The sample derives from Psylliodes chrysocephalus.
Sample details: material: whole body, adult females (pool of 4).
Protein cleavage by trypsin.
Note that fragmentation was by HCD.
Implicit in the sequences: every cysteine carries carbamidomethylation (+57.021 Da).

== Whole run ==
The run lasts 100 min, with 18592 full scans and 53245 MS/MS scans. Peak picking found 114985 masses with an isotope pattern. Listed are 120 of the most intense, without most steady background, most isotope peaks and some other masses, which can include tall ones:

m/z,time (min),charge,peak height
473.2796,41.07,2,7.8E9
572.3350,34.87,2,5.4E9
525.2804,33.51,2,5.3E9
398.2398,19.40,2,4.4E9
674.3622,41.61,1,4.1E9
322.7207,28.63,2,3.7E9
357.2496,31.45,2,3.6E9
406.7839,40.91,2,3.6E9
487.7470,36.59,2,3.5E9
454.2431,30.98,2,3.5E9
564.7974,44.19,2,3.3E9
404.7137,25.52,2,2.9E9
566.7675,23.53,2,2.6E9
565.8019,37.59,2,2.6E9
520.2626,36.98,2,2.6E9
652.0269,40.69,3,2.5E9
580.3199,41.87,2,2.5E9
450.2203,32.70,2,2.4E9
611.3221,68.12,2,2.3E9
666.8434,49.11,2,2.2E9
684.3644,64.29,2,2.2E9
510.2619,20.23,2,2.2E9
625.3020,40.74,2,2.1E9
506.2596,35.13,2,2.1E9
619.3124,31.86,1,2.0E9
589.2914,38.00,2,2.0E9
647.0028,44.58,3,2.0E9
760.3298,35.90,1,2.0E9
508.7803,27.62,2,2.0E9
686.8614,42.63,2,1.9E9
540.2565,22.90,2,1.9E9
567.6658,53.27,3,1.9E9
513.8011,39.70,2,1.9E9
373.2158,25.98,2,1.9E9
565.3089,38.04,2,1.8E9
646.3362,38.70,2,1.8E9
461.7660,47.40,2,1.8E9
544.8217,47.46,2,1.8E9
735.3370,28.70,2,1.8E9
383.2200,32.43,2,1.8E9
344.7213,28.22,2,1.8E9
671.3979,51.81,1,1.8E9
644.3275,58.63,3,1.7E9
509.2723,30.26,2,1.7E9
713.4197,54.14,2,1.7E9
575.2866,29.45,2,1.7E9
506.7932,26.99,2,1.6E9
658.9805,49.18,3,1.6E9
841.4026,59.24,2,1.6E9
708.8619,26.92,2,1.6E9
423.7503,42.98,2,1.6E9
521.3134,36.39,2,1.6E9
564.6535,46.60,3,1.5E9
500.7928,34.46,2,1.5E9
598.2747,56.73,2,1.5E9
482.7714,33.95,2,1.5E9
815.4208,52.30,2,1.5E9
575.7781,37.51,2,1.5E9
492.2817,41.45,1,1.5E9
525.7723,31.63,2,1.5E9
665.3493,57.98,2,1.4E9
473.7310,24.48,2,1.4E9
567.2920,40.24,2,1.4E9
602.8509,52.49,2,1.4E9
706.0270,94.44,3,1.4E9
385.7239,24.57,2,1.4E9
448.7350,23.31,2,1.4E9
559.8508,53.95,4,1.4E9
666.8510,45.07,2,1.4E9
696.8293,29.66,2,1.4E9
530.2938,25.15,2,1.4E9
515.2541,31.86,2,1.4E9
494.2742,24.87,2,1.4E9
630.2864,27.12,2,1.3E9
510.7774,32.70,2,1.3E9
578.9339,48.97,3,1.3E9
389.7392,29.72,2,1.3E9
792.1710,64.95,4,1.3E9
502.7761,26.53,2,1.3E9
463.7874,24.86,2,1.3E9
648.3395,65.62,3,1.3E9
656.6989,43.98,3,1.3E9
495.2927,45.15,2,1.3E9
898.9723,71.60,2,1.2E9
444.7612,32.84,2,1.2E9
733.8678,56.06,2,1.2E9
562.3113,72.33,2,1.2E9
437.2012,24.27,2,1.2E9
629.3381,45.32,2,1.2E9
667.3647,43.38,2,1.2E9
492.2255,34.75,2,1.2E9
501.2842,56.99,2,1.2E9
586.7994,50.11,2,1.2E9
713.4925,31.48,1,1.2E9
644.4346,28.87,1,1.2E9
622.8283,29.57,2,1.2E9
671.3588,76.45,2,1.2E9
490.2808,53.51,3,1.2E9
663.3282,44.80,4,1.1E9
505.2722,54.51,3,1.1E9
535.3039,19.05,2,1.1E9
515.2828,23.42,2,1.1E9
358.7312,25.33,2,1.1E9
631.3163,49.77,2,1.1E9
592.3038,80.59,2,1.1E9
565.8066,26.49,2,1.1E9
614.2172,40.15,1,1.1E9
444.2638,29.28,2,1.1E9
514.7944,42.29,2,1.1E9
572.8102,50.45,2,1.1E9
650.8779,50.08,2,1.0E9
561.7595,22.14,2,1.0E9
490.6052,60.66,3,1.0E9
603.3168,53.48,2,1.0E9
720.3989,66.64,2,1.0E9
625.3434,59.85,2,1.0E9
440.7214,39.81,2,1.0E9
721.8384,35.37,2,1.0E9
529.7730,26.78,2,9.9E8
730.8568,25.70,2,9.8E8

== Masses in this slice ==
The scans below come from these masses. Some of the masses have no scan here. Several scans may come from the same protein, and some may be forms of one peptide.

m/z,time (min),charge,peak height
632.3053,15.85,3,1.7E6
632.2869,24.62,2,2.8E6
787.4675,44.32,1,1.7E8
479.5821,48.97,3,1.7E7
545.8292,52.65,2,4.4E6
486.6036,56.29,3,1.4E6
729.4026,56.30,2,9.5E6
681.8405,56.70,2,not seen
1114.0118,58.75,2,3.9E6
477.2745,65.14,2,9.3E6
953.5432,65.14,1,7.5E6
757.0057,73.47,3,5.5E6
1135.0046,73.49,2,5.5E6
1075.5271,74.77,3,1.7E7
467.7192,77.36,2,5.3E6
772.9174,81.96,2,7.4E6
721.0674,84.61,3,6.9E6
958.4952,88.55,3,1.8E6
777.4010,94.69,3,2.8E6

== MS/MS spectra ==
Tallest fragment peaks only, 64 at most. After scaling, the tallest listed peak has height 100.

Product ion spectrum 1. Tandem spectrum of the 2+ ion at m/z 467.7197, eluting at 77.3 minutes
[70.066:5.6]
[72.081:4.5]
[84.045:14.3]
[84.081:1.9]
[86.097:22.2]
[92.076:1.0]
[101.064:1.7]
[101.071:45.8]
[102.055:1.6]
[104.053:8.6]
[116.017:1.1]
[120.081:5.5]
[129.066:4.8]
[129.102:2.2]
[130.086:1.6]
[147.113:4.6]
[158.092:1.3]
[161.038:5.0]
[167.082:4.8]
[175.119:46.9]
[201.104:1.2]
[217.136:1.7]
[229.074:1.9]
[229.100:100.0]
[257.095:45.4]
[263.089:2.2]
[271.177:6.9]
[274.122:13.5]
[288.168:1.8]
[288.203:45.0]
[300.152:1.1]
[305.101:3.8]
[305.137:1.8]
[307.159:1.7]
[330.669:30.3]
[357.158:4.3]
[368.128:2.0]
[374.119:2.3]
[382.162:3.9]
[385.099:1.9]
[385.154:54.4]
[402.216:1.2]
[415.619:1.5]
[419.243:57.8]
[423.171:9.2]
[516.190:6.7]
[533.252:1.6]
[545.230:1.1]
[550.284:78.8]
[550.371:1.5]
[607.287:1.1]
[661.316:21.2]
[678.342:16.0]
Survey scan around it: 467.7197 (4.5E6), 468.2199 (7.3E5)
Assignments: 175.119 -> y1, 288.203 -> y2, 419.243 -> y3, 550.284 -> y4, 661.316 -> y5, 274.122 -> b2, 385.154 -> b3, 516.190 -> b4, 158.092 -> y1-NH3, 271.177 -> y2-NH3, 402.216 -> y3-NH3, 533.252 -> y4-NH3, 368.128 -> b3-NH3, 357.158 -> a3, 263.089 -> MM internal, 374.119 -> Q[Ammonia-loss]MM internal, 86.097 -> imm(L/I), 104.053 -> imm(M)
Possible sequences:
#1 CLQ[Ammonia-loss]MMLR: 0.40
Source protein: ATPase V1 complex subunit H C-terminal domain-containing protein (PSYICH_LOCUS10619, A0A9P0D3Q9), if the peptide is right

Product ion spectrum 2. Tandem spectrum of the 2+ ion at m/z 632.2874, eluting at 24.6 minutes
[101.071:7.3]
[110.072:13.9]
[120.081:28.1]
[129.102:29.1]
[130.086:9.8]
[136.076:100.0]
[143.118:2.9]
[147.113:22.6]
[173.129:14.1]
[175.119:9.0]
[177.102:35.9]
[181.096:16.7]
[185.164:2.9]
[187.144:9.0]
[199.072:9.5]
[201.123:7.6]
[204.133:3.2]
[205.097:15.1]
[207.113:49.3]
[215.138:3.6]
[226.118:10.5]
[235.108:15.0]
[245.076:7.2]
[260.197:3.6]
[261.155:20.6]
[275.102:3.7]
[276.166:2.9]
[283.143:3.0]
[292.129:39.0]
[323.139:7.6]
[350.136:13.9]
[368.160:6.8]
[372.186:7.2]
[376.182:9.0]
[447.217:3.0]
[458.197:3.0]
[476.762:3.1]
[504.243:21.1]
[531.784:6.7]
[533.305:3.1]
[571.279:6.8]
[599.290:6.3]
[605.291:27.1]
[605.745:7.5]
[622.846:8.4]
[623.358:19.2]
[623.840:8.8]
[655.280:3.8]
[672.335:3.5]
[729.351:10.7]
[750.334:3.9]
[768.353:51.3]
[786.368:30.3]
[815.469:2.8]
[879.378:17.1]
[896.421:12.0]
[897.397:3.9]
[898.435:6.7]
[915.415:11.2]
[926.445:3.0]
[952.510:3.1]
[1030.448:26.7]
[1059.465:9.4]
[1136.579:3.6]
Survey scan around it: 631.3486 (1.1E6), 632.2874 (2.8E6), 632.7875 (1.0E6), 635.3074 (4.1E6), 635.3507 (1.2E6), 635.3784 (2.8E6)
Assignments: 147.113 -> y1, 261.155 -> y2, 376.182 -> y3, 447.217 -> y4, 504.243 -> y5, 605.291 -> y6, 768.353 -> y7, 896.421 -> y8, 1059.465 -> y9, 205.097 -> b2, 368.160 -> b3, 129.102 -> y1-H2O, 130.086 -> y1-NH3, 750.334 -> y7-H2O, 879.378 -> y8-NH3, 177.102 -> a2, 292.129 -> YQ internal, 101.071 -> imm(Q), 120.081 -> imm(F), 136.076 -> imm(Y)
Possible sequences:
#1 GFYQYTGADNK: 0.99
Source protein: Larval cuticle protein LCP-30 (PSYICH_LOCUS6079, A0A9P0CK20)

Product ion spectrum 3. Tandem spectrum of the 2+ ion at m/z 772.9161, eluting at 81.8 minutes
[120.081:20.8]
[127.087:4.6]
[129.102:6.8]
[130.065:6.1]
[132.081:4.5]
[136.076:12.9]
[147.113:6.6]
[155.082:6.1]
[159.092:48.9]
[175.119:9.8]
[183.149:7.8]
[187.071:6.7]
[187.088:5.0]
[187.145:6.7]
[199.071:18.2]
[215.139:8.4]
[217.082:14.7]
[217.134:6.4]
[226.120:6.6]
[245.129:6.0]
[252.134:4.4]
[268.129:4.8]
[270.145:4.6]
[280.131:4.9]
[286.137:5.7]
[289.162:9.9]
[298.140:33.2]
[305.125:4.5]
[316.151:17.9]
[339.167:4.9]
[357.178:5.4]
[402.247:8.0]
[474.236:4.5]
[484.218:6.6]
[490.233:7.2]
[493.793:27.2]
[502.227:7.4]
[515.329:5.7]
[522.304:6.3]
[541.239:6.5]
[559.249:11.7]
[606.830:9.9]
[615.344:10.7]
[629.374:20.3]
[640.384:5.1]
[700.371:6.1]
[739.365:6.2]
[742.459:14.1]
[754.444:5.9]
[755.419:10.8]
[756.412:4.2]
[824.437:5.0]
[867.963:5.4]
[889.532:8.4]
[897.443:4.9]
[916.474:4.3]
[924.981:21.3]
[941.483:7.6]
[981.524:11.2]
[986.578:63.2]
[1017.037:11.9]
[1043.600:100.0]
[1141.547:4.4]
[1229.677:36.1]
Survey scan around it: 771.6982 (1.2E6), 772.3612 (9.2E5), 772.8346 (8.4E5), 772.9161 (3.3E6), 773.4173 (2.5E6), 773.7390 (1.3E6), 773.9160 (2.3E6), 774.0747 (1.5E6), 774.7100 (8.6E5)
Assignments: 175.119 -> y1, 289.162 -> y2, 402.247 -> y3, 515.329 -> y4, 629.374 -> y5, 742.459 -> y6, 889.532 -> y7, 986.578 -> y8, 493.793 -> y8++, 1043.600 -> y9, 522.304 -> y9++, 1229.677 -> y10, 615.344 -> y10++, 217.082 -> b2, 316.151 -> b3, 502.227 -> b4, 559.249 -> b5, 606.830 -> y10-NH3++, 199.071 -> b2-H2O, 298.140 -> b3-H2O, 484.218 -> b4-H2O, 541.239 -> b5-H2O, 474.236 -> a4, 127.087 -> GP-CO internal, 155.082 -> GP internal, 217.134 -> PF-CO internal, 245.129 -> PF internal, 120.081 -> imm(F), 159.092 -> imm(W)
Possible sequences:
#1 ESVWGPFLNLLNR: 0.99
Source protein: ATPase V1 complex subunit H C-terminal domain-containing protein (PSYICH_LOCUS10619, A0A9P0D3Q9)

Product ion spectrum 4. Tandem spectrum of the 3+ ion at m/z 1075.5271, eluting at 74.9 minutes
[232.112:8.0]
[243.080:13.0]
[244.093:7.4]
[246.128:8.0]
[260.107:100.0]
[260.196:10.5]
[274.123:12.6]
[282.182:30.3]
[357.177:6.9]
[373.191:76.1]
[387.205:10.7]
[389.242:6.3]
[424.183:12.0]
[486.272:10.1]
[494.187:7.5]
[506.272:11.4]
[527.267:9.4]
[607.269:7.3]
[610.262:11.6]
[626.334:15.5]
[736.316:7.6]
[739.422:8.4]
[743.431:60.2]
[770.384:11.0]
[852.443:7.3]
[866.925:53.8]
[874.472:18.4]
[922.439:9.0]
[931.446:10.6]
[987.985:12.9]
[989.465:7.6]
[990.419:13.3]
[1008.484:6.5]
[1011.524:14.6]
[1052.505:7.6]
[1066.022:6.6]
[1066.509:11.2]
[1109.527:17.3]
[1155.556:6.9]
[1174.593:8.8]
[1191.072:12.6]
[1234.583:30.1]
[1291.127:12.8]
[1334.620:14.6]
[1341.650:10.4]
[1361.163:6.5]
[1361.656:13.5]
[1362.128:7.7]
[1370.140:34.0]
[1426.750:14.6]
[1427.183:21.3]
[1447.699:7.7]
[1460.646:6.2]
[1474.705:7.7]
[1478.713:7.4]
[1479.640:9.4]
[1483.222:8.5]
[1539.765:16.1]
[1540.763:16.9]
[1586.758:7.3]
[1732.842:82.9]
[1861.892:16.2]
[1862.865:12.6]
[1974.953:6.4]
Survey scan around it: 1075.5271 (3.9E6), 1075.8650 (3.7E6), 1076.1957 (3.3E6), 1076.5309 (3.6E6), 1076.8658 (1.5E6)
Assignments: 260.196 -> y2, 389.242 -> y3, 743.431 -> y7, 874.472 -> y8, 1011.524 -> y9, 506.272 -> y9++, 1174.593 -> y10, 1334.620 -> y11, 1447.699 -> y12, 1732.842 -> y15, 866.925 -> y15++, 1861.892 -> y16, 931.446 -> y16++, 1974.953 -> y17, 987.985 -> y17++, 1052.505 -> y18++, 1109.527 -> y19++, 1191.072 -> y20++, 1234.583 -> y21++, 1291.127 -> y22++, 1341.650 -> y23++, 1370.140 -> y24++, 260.107 -> b2, 373.191 -> b3, 486.272 -> b4, 1362.128 -> b24++, 1483.222 -> b26++, 1539.765 -> b27++, 922.439 -> y16-H2O++, 1361.163 -> y24-H2O++, 1361.656 -> y24-NH3++, 626.334 -> b6-H2O, 739.422 -> b7-H2O, 1474.705 -> b13-H2O, 232.112 -> a2, 244.093 -> NE internal, 246.128 -> CI-CO internal, 274.123 -> CI internal, 357.177 -> NEL internal, 387.205 -> CIL internal, 494.187 -> SYNE internal
Possible sequences:
#1 VCILGTLSYNELEPSTLCYHMPSGIEIK: 0.99
Source protein: Uncharacterized protein (PSYICH_LOCUS1203, A0A9P0CDQ3)

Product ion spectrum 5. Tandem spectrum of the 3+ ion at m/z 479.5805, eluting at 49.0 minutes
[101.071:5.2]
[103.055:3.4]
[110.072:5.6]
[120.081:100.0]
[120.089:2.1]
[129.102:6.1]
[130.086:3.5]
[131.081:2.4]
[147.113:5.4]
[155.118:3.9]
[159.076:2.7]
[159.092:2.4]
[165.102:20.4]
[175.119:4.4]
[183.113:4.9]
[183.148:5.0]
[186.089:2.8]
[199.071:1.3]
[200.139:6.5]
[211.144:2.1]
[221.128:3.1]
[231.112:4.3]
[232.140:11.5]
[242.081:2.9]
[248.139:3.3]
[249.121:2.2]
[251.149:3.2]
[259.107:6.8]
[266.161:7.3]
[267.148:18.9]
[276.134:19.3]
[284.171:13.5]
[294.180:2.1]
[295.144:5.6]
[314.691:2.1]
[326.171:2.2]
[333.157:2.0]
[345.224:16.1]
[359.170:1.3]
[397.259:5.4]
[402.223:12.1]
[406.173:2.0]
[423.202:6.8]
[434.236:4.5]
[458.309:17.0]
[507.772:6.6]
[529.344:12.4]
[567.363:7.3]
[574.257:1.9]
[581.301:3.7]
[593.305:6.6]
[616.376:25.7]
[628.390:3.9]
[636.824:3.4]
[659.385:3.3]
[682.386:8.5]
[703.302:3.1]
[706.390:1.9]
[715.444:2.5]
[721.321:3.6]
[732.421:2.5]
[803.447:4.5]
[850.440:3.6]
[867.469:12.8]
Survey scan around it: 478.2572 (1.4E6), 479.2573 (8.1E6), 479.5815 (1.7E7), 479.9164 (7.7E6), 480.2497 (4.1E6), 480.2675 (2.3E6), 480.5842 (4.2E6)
Assignments: 147.113 -> y1, 284.171 -> y2, 397.259 -> y3, 567.363 -> y5, 682.386 -> y6, 867.469 -> y8, 434.236 -> y8++, 507.772 -> y9++, 581.301 -> y10++, 276.134 -> b2, 423.202 -> b3, 129.102 -> y1-H2O, 130.086 -> y1-NH3, 266.161 -> y2-H2O, 267.148 -> y2-NH3, 850.440 -> y8-NH3, 259.107 -> b2-NH3, 406.173 -> b3-NH3, 248.139 -> a2, 186.089 -> GQ internal, 251.149 -> IH internal, 295.144 -> FF internal, 333.157 -> FGQ internal, 101.071 -> imm(Q), 110.072 -> imm(H), 120.081 -> imm(F)
Possible sequences:
#1 FQFFGQDGLIHK: 0.99
Source protein: Uncharacterized protein (PSYICH_LOCUS9961, A0A9P0D3U0)

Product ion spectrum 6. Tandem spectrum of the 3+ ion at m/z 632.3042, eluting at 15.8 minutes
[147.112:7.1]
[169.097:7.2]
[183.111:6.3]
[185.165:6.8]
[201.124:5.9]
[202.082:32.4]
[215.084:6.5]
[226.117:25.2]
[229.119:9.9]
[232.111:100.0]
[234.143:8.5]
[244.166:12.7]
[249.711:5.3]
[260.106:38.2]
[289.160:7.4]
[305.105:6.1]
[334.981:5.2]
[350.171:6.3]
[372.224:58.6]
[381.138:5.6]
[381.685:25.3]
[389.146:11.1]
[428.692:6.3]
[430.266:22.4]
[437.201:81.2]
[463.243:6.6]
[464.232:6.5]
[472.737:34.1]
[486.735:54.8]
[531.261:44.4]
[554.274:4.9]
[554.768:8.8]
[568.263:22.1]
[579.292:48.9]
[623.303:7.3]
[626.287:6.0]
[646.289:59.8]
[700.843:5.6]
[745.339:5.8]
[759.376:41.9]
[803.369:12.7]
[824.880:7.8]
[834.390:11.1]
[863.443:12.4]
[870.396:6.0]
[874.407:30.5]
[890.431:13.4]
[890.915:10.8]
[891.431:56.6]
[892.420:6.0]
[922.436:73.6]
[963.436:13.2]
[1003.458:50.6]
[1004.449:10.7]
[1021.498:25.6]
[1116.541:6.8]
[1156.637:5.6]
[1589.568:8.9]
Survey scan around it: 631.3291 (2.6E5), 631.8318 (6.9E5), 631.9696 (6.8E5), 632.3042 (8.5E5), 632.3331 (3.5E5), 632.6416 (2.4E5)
Assignments: 289.160 -> y2, 531.261 -> y4, 646.289 -> y5, 759.376 -> y6, 922.436 -> y7, 1021.498 -> y8, 700.843 -> y11++, 890.915 -> y14++, 229.119 -> b2, 745.339 -> b6, 437.201 -> b7++, 486.735 -> b8++, 568.263 -> b9++, 803.369 -> b13++, 824.880 -> y13-NH3++, 428.692 -> b7-NH3++, 201.124 -> a2, 626.287 -> parent-NH3+++
Possible sequences:
#1 IDQHNHQVYIDNQNR with an M+1 precursor: 0.99
Source protein: Uncharacterized protein (PSYICH_LOCUS9961, A0A9P0D3U0)

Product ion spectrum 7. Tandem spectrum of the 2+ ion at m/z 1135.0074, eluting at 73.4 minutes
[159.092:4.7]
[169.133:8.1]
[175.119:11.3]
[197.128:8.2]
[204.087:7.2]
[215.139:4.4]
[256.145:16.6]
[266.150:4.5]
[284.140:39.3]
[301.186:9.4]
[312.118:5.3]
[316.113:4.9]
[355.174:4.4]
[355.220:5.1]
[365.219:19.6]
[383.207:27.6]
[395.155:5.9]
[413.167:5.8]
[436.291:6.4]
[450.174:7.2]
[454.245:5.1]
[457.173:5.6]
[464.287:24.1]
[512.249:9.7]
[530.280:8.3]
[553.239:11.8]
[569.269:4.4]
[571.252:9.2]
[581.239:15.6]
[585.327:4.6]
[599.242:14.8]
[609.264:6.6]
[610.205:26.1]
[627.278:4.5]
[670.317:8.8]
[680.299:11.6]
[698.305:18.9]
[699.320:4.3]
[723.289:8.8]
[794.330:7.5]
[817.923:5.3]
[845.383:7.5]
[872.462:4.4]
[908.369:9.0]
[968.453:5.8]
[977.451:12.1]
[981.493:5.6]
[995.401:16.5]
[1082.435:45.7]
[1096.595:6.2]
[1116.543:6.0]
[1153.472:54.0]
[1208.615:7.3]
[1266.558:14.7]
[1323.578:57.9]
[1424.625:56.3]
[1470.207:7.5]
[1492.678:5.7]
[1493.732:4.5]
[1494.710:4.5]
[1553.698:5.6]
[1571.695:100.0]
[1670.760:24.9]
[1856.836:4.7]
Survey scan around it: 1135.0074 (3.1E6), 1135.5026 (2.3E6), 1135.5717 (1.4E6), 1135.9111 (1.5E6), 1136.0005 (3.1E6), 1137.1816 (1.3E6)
Assignments: 175.119 -> y1, 450.174 -> y3, 610.205 -> y4, 723.289 -> y5, 794.330 -> y6, 908.369 -> y7, 995.401 -> y8, 1082.435 -> y9, 1153.472 -> y10, 1266.558 -> y11, 1323.578 -> y12, 1424.625 -> y13, 1571.695 -> y14, 1670.760 -> y15, 1856.836 -> y16, 977.451 -> y17++, 316.113 -> b3, 413.167 -> b4, 599.242 -> b5, 845.383 -> b7, 1116.543 -> b10, 1553.698 -> y14-H2O, 968.453 -> y17-H2O++, 395.155 -> b4-H2O, 581.239 -> b5-H2O, 680.299 -> b6-H2O, 571.252 -> a5, 256.145 -> PW-CO internal, 284.140 -> PW internal, 355.174 -> APW internal, 383.207 -> PWV internal, 454.245 -> APWV internal, 530.280 -> PWVF internal, 159.092 -> imm(W)
Possible sequences:
#1 EDAPWVFTGLASSNAICCDR: 0.99
Source protein: Uncharacterized protein (PSYICH_LOCUS1203, A0A9P0CDQ3)

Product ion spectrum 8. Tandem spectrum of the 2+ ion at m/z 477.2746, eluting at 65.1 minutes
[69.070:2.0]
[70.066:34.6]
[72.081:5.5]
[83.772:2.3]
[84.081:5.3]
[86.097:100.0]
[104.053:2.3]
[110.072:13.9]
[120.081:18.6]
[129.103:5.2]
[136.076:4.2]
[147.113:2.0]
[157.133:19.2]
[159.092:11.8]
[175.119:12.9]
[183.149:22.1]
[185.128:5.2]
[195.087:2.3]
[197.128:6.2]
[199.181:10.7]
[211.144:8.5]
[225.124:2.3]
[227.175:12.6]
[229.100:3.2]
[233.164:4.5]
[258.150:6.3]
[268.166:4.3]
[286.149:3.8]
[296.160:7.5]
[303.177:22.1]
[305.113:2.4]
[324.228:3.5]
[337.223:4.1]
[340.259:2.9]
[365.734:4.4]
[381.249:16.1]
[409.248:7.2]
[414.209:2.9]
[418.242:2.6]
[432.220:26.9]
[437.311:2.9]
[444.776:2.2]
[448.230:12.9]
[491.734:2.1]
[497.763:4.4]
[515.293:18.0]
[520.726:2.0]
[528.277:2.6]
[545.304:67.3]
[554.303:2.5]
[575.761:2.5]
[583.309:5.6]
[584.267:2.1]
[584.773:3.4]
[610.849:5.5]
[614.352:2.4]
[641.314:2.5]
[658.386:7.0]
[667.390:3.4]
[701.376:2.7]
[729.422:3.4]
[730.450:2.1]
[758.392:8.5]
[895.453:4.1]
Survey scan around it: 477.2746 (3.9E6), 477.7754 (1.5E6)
Assignments: 175.119 -> y1, 303.177 -> y2, 432.220 -> y3, 545.304 -> y4, 658.386 -> y5, 729.422 -> y6, 225.124 -> b2, 296.160 -> b3, 409.248 -> b4, 286.149 -> y2-NH3, 414.209 -> y3-H2O, 528.277 -> y4-NH3, 197.128 -> a2, 268.166 -> a3, 381.249 -> a4, 157.133 -> LA-CO internal, 185.128 -> LA internal, 199.181 -> IL-CO internal, 227.175 -> IL internal, 86.097 -> imm(L/I)
Possible sequences:
#1 [Gln->pyro-Glu]-QLAILEQR: 0.99
Source protein: ATPase V1 complex subunit H C-terminal domain-containing protein (PSYICH_LOCUS10619, A0A9P0D3Q9)

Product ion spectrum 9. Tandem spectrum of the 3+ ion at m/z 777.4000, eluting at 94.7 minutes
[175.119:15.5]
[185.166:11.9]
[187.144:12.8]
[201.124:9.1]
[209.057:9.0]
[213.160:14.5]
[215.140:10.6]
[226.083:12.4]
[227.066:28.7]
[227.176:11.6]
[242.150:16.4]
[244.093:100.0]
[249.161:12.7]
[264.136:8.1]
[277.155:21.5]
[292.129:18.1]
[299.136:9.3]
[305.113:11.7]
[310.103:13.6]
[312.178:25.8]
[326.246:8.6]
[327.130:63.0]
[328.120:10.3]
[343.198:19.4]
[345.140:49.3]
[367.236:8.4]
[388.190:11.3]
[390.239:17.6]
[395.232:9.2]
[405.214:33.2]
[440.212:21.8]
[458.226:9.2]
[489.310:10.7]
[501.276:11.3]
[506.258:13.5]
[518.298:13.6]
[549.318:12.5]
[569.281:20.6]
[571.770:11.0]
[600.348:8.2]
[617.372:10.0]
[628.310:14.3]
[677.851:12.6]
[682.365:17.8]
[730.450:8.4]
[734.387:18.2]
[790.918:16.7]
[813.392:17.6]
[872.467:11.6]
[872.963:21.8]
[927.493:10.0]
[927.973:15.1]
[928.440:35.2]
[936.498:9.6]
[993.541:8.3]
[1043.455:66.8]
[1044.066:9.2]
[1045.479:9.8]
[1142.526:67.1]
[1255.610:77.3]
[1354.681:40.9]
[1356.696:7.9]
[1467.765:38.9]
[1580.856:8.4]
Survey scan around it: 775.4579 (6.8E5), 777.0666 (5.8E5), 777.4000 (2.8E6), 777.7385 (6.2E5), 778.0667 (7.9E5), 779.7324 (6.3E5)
Assignments: 175.119 -> y1, 312.178 -> y2, 569.281 -> y4, 682.365 -> y5, 813.392 -> y6, 928.440 -> y7, 1043.455 -> y8, 1142.526 -> y9, 571.770 -> y9++, 1255.610 -> y10, 628.310 -> y10++, 1354.681 -> y11, 677.851 -> y11++, 1467.765 -> y12, 734.387 -> y12++, 1580.856 -> y13, 790.918 -> y13++, 872.467 -> y14++, 936.498 -> y15++, 244.093 -> b2, 345.140 -> b3, 458.226 -> b4, 927.493 -> y15-H2O++, 927.973 -> y15-NH3++, 226.083 -> b2-H2O, 227.066 -> b2-NH3, 327.130 -> b3-H2O, 328.120 -> b3-NH3, 440.212 -> b4-H2O, 185.166 -> LV-CO internal, 187.144 -> TL-CO internal, 213.160 -> LV internal, 215.140 -> TL internal, 227.176 -> IL internal, 242.150 -> LQ internal, 249.161 -> YI-CO internal, 264.136 -> QY-CO internal, 277.155 -> YI internal, 292.129 -> QY internal, 326.246 -> ILV internal, 343.198 -> QTL internal, 390.239 -> YIL internal, 405.214 -> LQY internal, 489.310 -> YILV internal, 518.298 -> LQYI internal, 872.963 -> y14++ isotope
Possible sequences:
#1 DQTLQYILVLVDDMLQEHR with an M+1 precursor: 0.99
Source protein: ATPase V1 complex subunit H C-terminal domain-containing protein (PSYICH_LOCUS10619, A0A9P0D3Q9)

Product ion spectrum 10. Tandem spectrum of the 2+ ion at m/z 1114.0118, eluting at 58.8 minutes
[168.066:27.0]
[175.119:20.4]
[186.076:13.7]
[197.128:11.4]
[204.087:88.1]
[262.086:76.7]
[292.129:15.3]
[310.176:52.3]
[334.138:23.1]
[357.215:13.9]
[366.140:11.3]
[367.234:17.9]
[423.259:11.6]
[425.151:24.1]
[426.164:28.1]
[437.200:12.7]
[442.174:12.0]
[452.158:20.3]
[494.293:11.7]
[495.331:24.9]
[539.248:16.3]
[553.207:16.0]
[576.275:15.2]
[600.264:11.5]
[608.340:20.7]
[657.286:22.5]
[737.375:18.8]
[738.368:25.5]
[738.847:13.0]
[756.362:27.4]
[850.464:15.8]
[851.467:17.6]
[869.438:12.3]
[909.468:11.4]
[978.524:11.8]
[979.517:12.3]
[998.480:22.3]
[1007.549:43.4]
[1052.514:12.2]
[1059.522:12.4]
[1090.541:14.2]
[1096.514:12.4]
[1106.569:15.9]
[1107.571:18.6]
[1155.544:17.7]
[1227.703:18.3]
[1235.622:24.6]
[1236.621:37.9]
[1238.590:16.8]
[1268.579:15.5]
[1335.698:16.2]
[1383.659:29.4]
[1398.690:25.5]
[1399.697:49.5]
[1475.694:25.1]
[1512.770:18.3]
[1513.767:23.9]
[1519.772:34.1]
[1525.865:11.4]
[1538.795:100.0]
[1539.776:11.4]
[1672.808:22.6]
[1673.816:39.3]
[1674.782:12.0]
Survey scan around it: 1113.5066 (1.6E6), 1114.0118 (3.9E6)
Assignments: 310.176 -> y2, 423.259 -> y3, 494.293 -> y4, 608.340 -> y5, 737.375 -> y6, 850.464 -> y7, 978.524 -> y8, 1106.569 -> y9, 1235.622 -> y10, 1398.690 -> y11, 262.086 -> b2, 425.151 -> b3, 553.207 -> b4, 452.158 -> CYQ internal, 851.467 -> y7 isotope, 1107.571 -> y9 isotope, 1236.621 -> y10 isotope, 1399.697 -> y11 isotope
Possible sequences:
#1 TCYQCLYEQQLENAIYK with an M+3 precursor: 0.95
Source protein: Uncharacterized protein (PSYICH_LOCUS1203, A0A9P0CDQ3)

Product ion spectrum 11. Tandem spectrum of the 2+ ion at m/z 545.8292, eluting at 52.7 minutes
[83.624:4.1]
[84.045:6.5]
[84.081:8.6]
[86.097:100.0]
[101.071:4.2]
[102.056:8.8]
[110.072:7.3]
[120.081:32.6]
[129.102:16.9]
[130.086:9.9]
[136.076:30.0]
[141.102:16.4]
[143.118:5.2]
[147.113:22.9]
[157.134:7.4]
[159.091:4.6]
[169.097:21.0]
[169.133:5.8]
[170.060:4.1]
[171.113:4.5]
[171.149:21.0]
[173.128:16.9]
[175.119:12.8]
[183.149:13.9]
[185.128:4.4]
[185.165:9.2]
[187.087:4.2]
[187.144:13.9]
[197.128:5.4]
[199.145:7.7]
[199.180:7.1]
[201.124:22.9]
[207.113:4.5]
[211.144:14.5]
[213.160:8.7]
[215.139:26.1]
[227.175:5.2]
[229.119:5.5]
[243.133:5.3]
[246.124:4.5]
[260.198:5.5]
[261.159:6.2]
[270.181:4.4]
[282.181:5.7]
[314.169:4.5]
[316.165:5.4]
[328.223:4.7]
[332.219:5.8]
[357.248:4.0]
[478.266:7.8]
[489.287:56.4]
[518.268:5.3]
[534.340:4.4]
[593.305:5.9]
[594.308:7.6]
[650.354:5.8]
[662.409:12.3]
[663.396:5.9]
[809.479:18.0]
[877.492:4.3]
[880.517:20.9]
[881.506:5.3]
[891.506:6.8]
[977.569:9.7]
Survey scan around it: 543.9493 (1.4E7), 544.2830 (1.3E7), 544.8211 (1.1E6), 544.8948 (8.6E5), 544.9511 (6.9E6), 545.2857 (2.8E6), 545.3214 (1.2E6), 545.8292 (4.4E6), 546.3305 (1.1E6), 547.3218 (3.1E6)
Assignments: 147.113 -> y1, 260.198 -> y2, 662.409 -> y6, 809.479 -> y7, 880.517 -> y8, 977.569 -> y9, 489.287 -> y9++, 211.144 -> b2, 282.181 -> b3, 129.102 -> y1-H2O, 130.086 -> y1-NH3, 183.149 -> a2, 141.102 -> PA-CO internal, 169.097 -> PA internal, 173.128 -> LS-CO internal, 187.144 -> TL-CO internal, 197.128 -> TL-H2O internal, 201.124 -> LS internal, 215.139 -> TL internal, 316.165 -> PAF internal, 84.081 -> imm(K-NH3), 86.097 -> imm(L/I), 120.081 -> imm(F)
Possible sequences:
#1 LPAFTLSTLK: 0.99
Source protein: Nicalin (PSYICH_LOCUS14632, A0A9P0DCQ7)

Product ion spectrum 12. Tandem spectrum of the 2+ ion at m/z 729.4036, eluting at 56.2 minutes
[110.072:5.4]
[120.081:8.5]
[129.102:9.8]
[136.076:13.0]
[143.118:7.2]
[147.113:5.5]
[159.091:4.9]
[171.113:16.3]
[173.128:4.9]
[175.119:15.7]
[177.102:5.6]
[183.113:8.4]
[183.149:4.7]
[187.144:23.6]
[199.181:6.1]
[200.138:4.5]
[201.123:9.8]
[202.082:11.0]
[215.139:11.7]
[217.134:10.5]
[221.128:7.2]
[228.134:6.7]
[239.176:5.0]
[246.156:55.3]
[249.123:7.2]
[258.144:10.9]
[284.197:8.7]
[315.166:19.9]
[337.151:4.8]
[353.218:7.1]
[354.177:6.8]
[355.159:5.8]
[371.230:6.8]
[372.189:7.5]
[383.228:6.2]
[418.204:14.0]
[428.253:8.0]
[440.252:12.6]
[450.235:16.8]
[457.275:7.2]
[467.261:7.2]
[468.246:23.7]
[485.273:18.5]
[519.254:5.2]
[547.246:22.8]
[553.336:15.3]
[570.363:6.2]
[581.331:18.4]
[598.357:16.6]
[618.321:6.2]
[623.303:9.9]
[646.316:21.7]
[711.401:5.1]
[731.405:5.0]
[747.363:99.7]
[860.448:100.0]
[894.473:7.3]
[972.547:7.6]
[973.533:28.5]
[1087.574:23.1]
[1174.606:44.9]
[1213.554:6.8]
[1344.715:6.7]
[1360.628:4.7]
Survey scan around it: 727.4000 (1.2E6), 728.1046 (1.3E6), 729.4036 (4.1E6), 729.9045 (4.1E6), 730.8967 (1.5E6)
Assignments: 175.119 -> y1, 246.156 -> y2, 418.204 -> y4, 547.246 -> y5, 646.316 -> y6, 747.363 -> y7, 860.448 -> y8, 973.533 -> y9, 1087.574 -> y10, 1174.606 -> y11, 1344.715 -> y13, 171.113 -> b2, 284.197 -> b3, 371.230 -> b4, 485.273 -> b5, 598.357 -> b6, 353.218 -> b4-H2O, 467.261 -> b5-H2O, 468.246 -> b5-NH3, 581.331 -> b6-NH3, 143.118 -> a2, 457.275 -> a5, 570.363 -> a6, 173.128 -> IS-CO internal, 183.113 -> IS-H2O internal, 187.144 -> IT-CO internal, 200.138 -> NL-CO internal, 201.123 -> IS internal, 202.082 -> SN internal, 215.139 -> IT internal, 228.134 -> NL internal, 258.144 -> GIS internal, 315.166 -> ISN internal, 372.189 -> GISN internal, 428.253 -> ISNL internal
Possible sequences:
#1 IGISNLITVEGDAR: 0.99
Source protein: Uncharacterized protein (PSYICH_LOCUS9961, A0A9P0D3U0)

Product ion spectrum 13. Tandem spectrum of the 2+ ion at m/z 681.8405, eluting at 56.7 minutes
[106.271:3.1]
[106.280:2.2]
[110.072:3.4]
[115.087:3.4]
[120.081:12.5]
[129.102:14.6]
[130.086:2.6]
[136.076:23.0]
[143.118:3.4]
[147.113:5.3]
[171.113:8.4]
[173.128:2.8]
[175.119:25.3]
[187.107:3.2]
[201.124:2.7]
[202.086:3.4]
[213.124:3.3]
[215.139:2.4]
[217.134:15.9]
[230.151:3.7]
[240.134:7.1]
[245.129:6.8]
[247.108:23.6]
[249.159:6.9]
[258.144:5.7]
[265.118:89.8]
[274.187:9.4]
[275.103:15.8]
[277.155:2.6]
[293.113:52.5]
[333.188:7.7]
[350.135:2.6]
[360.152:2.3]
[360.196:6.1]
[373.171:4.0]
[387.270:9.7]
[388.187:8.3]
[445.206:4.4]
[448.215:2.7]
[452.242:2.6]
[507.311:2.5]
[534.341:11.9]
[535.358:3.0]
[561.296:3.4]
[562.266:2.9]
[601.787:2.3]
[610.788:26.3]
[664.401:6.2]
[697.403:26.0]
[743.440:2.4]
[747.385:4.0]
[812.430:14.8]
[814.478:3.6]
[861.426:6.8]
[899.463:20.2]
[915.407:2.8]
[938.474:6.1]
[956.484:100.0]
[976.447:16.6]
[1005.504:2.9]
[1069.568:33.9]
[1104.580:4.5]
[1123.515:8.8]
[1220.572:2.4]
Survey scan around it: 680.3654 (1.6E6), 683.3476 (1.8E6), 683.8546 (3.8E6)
Assignments: 175.119 -> y1, 274.187 -> y2, 387.270 -> y3, 534.341 -> y4, 697.403 -> y5, 812.430 -> y6, 899.463 -> y7, 956.484 -> y8, 1069.568 -> y9, 293.113 -> b2, 938.474 -> y8-H2O, 275.103 -> b2-H2O, 388.187 -> b3-H2O, 445.206 -> b4-H2O, 265.118 -> a2, 143.118 -> IG-CO internal, 171.113 -> IG internal, 240.134 -> IGS-H2O internal, 249.159 -> YI-CO internal, 258.144 -> IGS internal, 277.155 -> YI internal, 373.171 -> IGSD internal, 120.081 -> imm(F), 136.076 -> imm(Y)
Possible sequences:
#1 EYIGSDYFLVR with an M+1 precursor: 0.99
Source protein: Uncharacterized protein (PSYICH_LOCUS9961, A0A9P0D3U0)

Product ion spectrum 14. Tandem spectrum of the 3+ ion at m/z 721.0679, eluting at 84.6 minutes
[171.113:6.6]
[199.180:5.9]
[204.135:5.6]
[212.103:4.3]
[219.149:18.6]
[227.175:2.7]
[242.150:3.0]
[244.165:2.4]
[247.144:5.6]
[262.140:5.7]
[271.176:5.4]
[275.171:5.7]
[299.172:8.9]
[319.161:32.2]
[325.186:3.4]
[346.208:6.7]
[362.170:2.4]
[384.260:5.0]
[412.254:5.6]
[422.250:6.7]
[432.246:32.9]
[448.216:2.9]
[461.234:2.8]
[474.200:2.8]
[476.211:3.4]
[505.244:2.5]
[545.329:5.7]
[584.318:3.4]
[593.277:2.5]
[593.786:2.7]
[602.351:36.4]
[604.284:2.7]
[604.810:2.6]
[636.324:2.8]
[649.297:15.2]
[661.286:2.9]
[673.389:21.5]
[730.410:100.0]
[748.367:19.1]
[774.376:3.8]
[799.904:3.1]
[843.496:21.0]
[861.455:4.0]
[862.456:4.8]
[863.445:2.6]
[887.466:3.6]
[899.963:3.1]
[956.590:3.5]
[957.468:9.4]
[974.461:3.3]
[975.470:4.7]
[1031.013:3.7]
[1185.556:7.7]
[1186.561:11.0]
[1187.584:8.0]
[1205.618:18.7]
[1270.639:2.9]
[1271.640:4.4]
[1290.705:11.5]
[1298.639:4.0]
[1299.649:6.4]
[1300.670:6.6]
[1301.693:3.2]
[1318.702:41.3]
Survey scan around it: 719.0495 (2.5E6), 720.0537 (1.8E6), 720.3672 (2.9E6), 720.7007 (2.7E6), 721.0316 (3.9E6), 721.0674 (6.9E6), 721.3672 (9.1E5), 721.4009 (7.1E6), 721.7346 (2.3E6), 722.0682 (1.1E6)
Assignments: none made
Possible sequences: unknown

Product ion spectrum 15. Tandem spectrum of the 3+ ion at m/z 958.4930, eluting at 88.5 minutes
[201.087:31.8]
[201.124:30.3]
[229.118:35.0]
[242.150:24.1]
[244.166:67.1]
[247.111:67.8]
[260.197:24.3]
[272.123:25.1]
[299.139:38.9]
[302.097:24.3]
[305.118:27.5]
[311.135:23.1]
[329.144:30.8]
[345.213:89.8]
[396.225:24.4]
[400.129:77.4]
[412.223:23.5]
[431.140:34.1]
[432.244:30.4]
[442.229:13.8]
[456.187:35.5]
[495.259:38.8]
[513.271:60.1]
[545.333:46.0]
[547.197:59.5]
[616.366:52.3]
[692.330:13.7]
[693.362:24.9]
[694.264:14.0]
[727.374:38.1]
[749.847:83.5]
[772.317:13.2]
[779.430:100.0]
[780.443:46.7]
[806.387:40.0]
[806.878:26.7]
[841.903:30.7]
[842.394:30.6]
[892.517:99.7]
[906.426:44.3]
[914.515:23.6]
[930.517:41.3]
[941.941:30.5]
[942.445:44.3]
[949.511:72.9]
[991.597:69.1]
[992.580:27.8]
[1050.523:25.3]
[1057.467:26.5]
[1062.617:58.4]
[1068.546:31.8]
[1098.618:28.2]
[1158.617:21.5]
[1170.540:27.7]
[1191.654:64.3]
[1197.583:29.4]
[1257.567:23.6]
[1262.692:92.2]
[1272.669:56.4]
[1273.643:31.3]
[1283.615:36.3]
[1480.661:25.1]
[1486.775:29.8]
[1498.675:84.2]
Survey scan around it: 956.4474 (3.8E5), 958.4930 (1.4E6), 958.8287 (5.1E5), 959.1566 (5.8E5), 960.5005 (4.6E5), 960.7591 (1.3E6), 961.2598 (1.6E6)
Assignments: 244.166 -> y2, 345.213 -> y3, 432.244 -> y4, 545.333 -> y5, 616.366 -> y6, 779.430 -> y7, 892.517 -> y8, 1062.617 -> y10, 1191.654 -> y11, 1262.692 -> y12, 201.087 -> b2, 329.144 -> b3, 442.229 -> b4, 727.374 -> b6, 1068.546 -> b9, 1197.583 -> b10, 692.330 -> b12++, 1498.675 -> b13, 749.847 -> b13++, 806.387 -> b14++, 841.903 -> b15++, 906.426 -> b16++, 941.941 -> b17++, 311.135 -> b3-H2O, 1050.523 -> b9-H2O, 1480.661 -> b13-H2O, 201.124 -> LS internal, 229.118 -> DI internal, 242.150 -> QI internal, 272.123 -> AEA internal, 302.097 -> ADD internal, 431.140 -> EADD internal, 942.445 -> b17++ isotope
Possible sequences:
#1 EAQIERPMLEADDIAEAVLYALSTPK: 0.99
Source protein: Farnesol dehydrogenase-like (PSYICH_LOCUS8683, A0A9P0D275)

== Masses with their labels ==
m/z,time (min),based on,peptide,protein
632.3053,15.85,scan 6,IDQHNHQVYIDNQNR with an M+1 precursor,Uncharacterized protein (A0A9P0D3U0)
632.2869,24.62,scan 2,GFYQYTGADNK,Larval cuticle protein LCP-30 (A0A9P0CK20)
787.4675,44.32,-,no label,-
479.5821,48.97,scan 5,FQFFGQDGLIHK,Uncharacterized protein (A0A9P0D3U0)
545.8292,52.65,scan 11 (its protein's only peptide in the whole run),LPAFTLSTLK,Nicalin (A0A9P0DCQ7) (rests on one peptide)
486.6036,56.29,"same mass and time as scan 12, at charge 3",IGISNLITVEGDAR,Uncharacterized protein (A0A9P0D3U0)
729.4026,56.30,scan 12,IGISNLITVEGDAR,Uncharacterized protein (A0A9P0D3U0)
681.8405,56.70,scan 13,EYIGSDYFLVR with an M+1 precursor,Uncharacterized protein (A0A9P0D3U0)
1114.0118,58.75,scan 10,TCYQCLYEQQLENAIYK with an M+3 precursor,Uncharacterized protein (A0A9P0CDQ3)
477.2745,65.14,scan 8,[Gln->pyro-Glu]-QLAILEQR,ATPase V1 complex subunit H C-terminal domain-containing protein (A0A9P0D3Q9)
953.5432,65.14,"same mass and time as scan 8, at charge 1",[Gln->pyro-Glu]-QLAILEQR,ATPase V1 complex subunit H C-terminal domain-containing protein (A0A9P0D3Q9)
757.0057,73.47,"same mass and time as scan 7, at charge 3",EDAPWVFTGLASSNAICCDR,Uncharacterized protein (A0A9P0CDQ3)
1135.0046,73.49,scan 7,EDAPWVFTGLASSNAICCDR,Uncharacterized protein (A0A9P0CDQ3)
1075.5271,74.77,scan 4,VCILGTLSYNELEPSTLCYHMPSGIEIK,Uncharacterized protein (A0A9P0CDQ3)
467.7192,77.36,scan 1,CLQ[Ammonia-loss]MMLR (only a guess),"ATPase V1 complex subunit H C-terminal domain-containing protein (A0A9P0D3Q9), if the peptide is right"
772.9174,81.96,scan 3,ESVWGPFLNLLNR,ATPase V1 complex subunit H C-terminal domain-containing protein (A0A9P0D3Q9)
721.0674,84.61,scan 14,no label,-
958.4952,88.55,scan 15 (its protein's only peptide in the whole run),EAQIERPMLEADDIAEAVLYALSTPK,Farnesol dehydrogenase-like (A0A9P0D275) (rests on one peptide)
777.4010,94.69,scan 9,DQTLQYILVLVDDMLQEHR with an M+1 precursor,ATPase V1 complex subunit H C-terminal domain-containing protein (A0A9P0D3Q9)

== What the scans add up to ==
- Scans 3, 8 and 9: 3 peptides of ATPase V1 complex subunit H C-terminal domain-containing protein (PSYICH_LOCUS10619, A0A9P0D3Q9). These scans cover residues 101-119, 134-146 and 350-357 of its 524 residues. Scan 1 may belong here too.
- Scans 4, 7 and 10: 3 peptides of Uncharacterized protein (PSYICH_LOCUS1203, A0A9P0CDQ3). These scans cover residues 99-115, 189-216 and 226-245 of its 253 residues.
- Scans 5, 6, 12 and 13: 4 peptides of Uncharacterized protein (PSYICH_LOCUS9961, A0A9P0D3U0). These scans cover residues 19-30, 35-48, 96-110 and 117-127 of its 582 residues.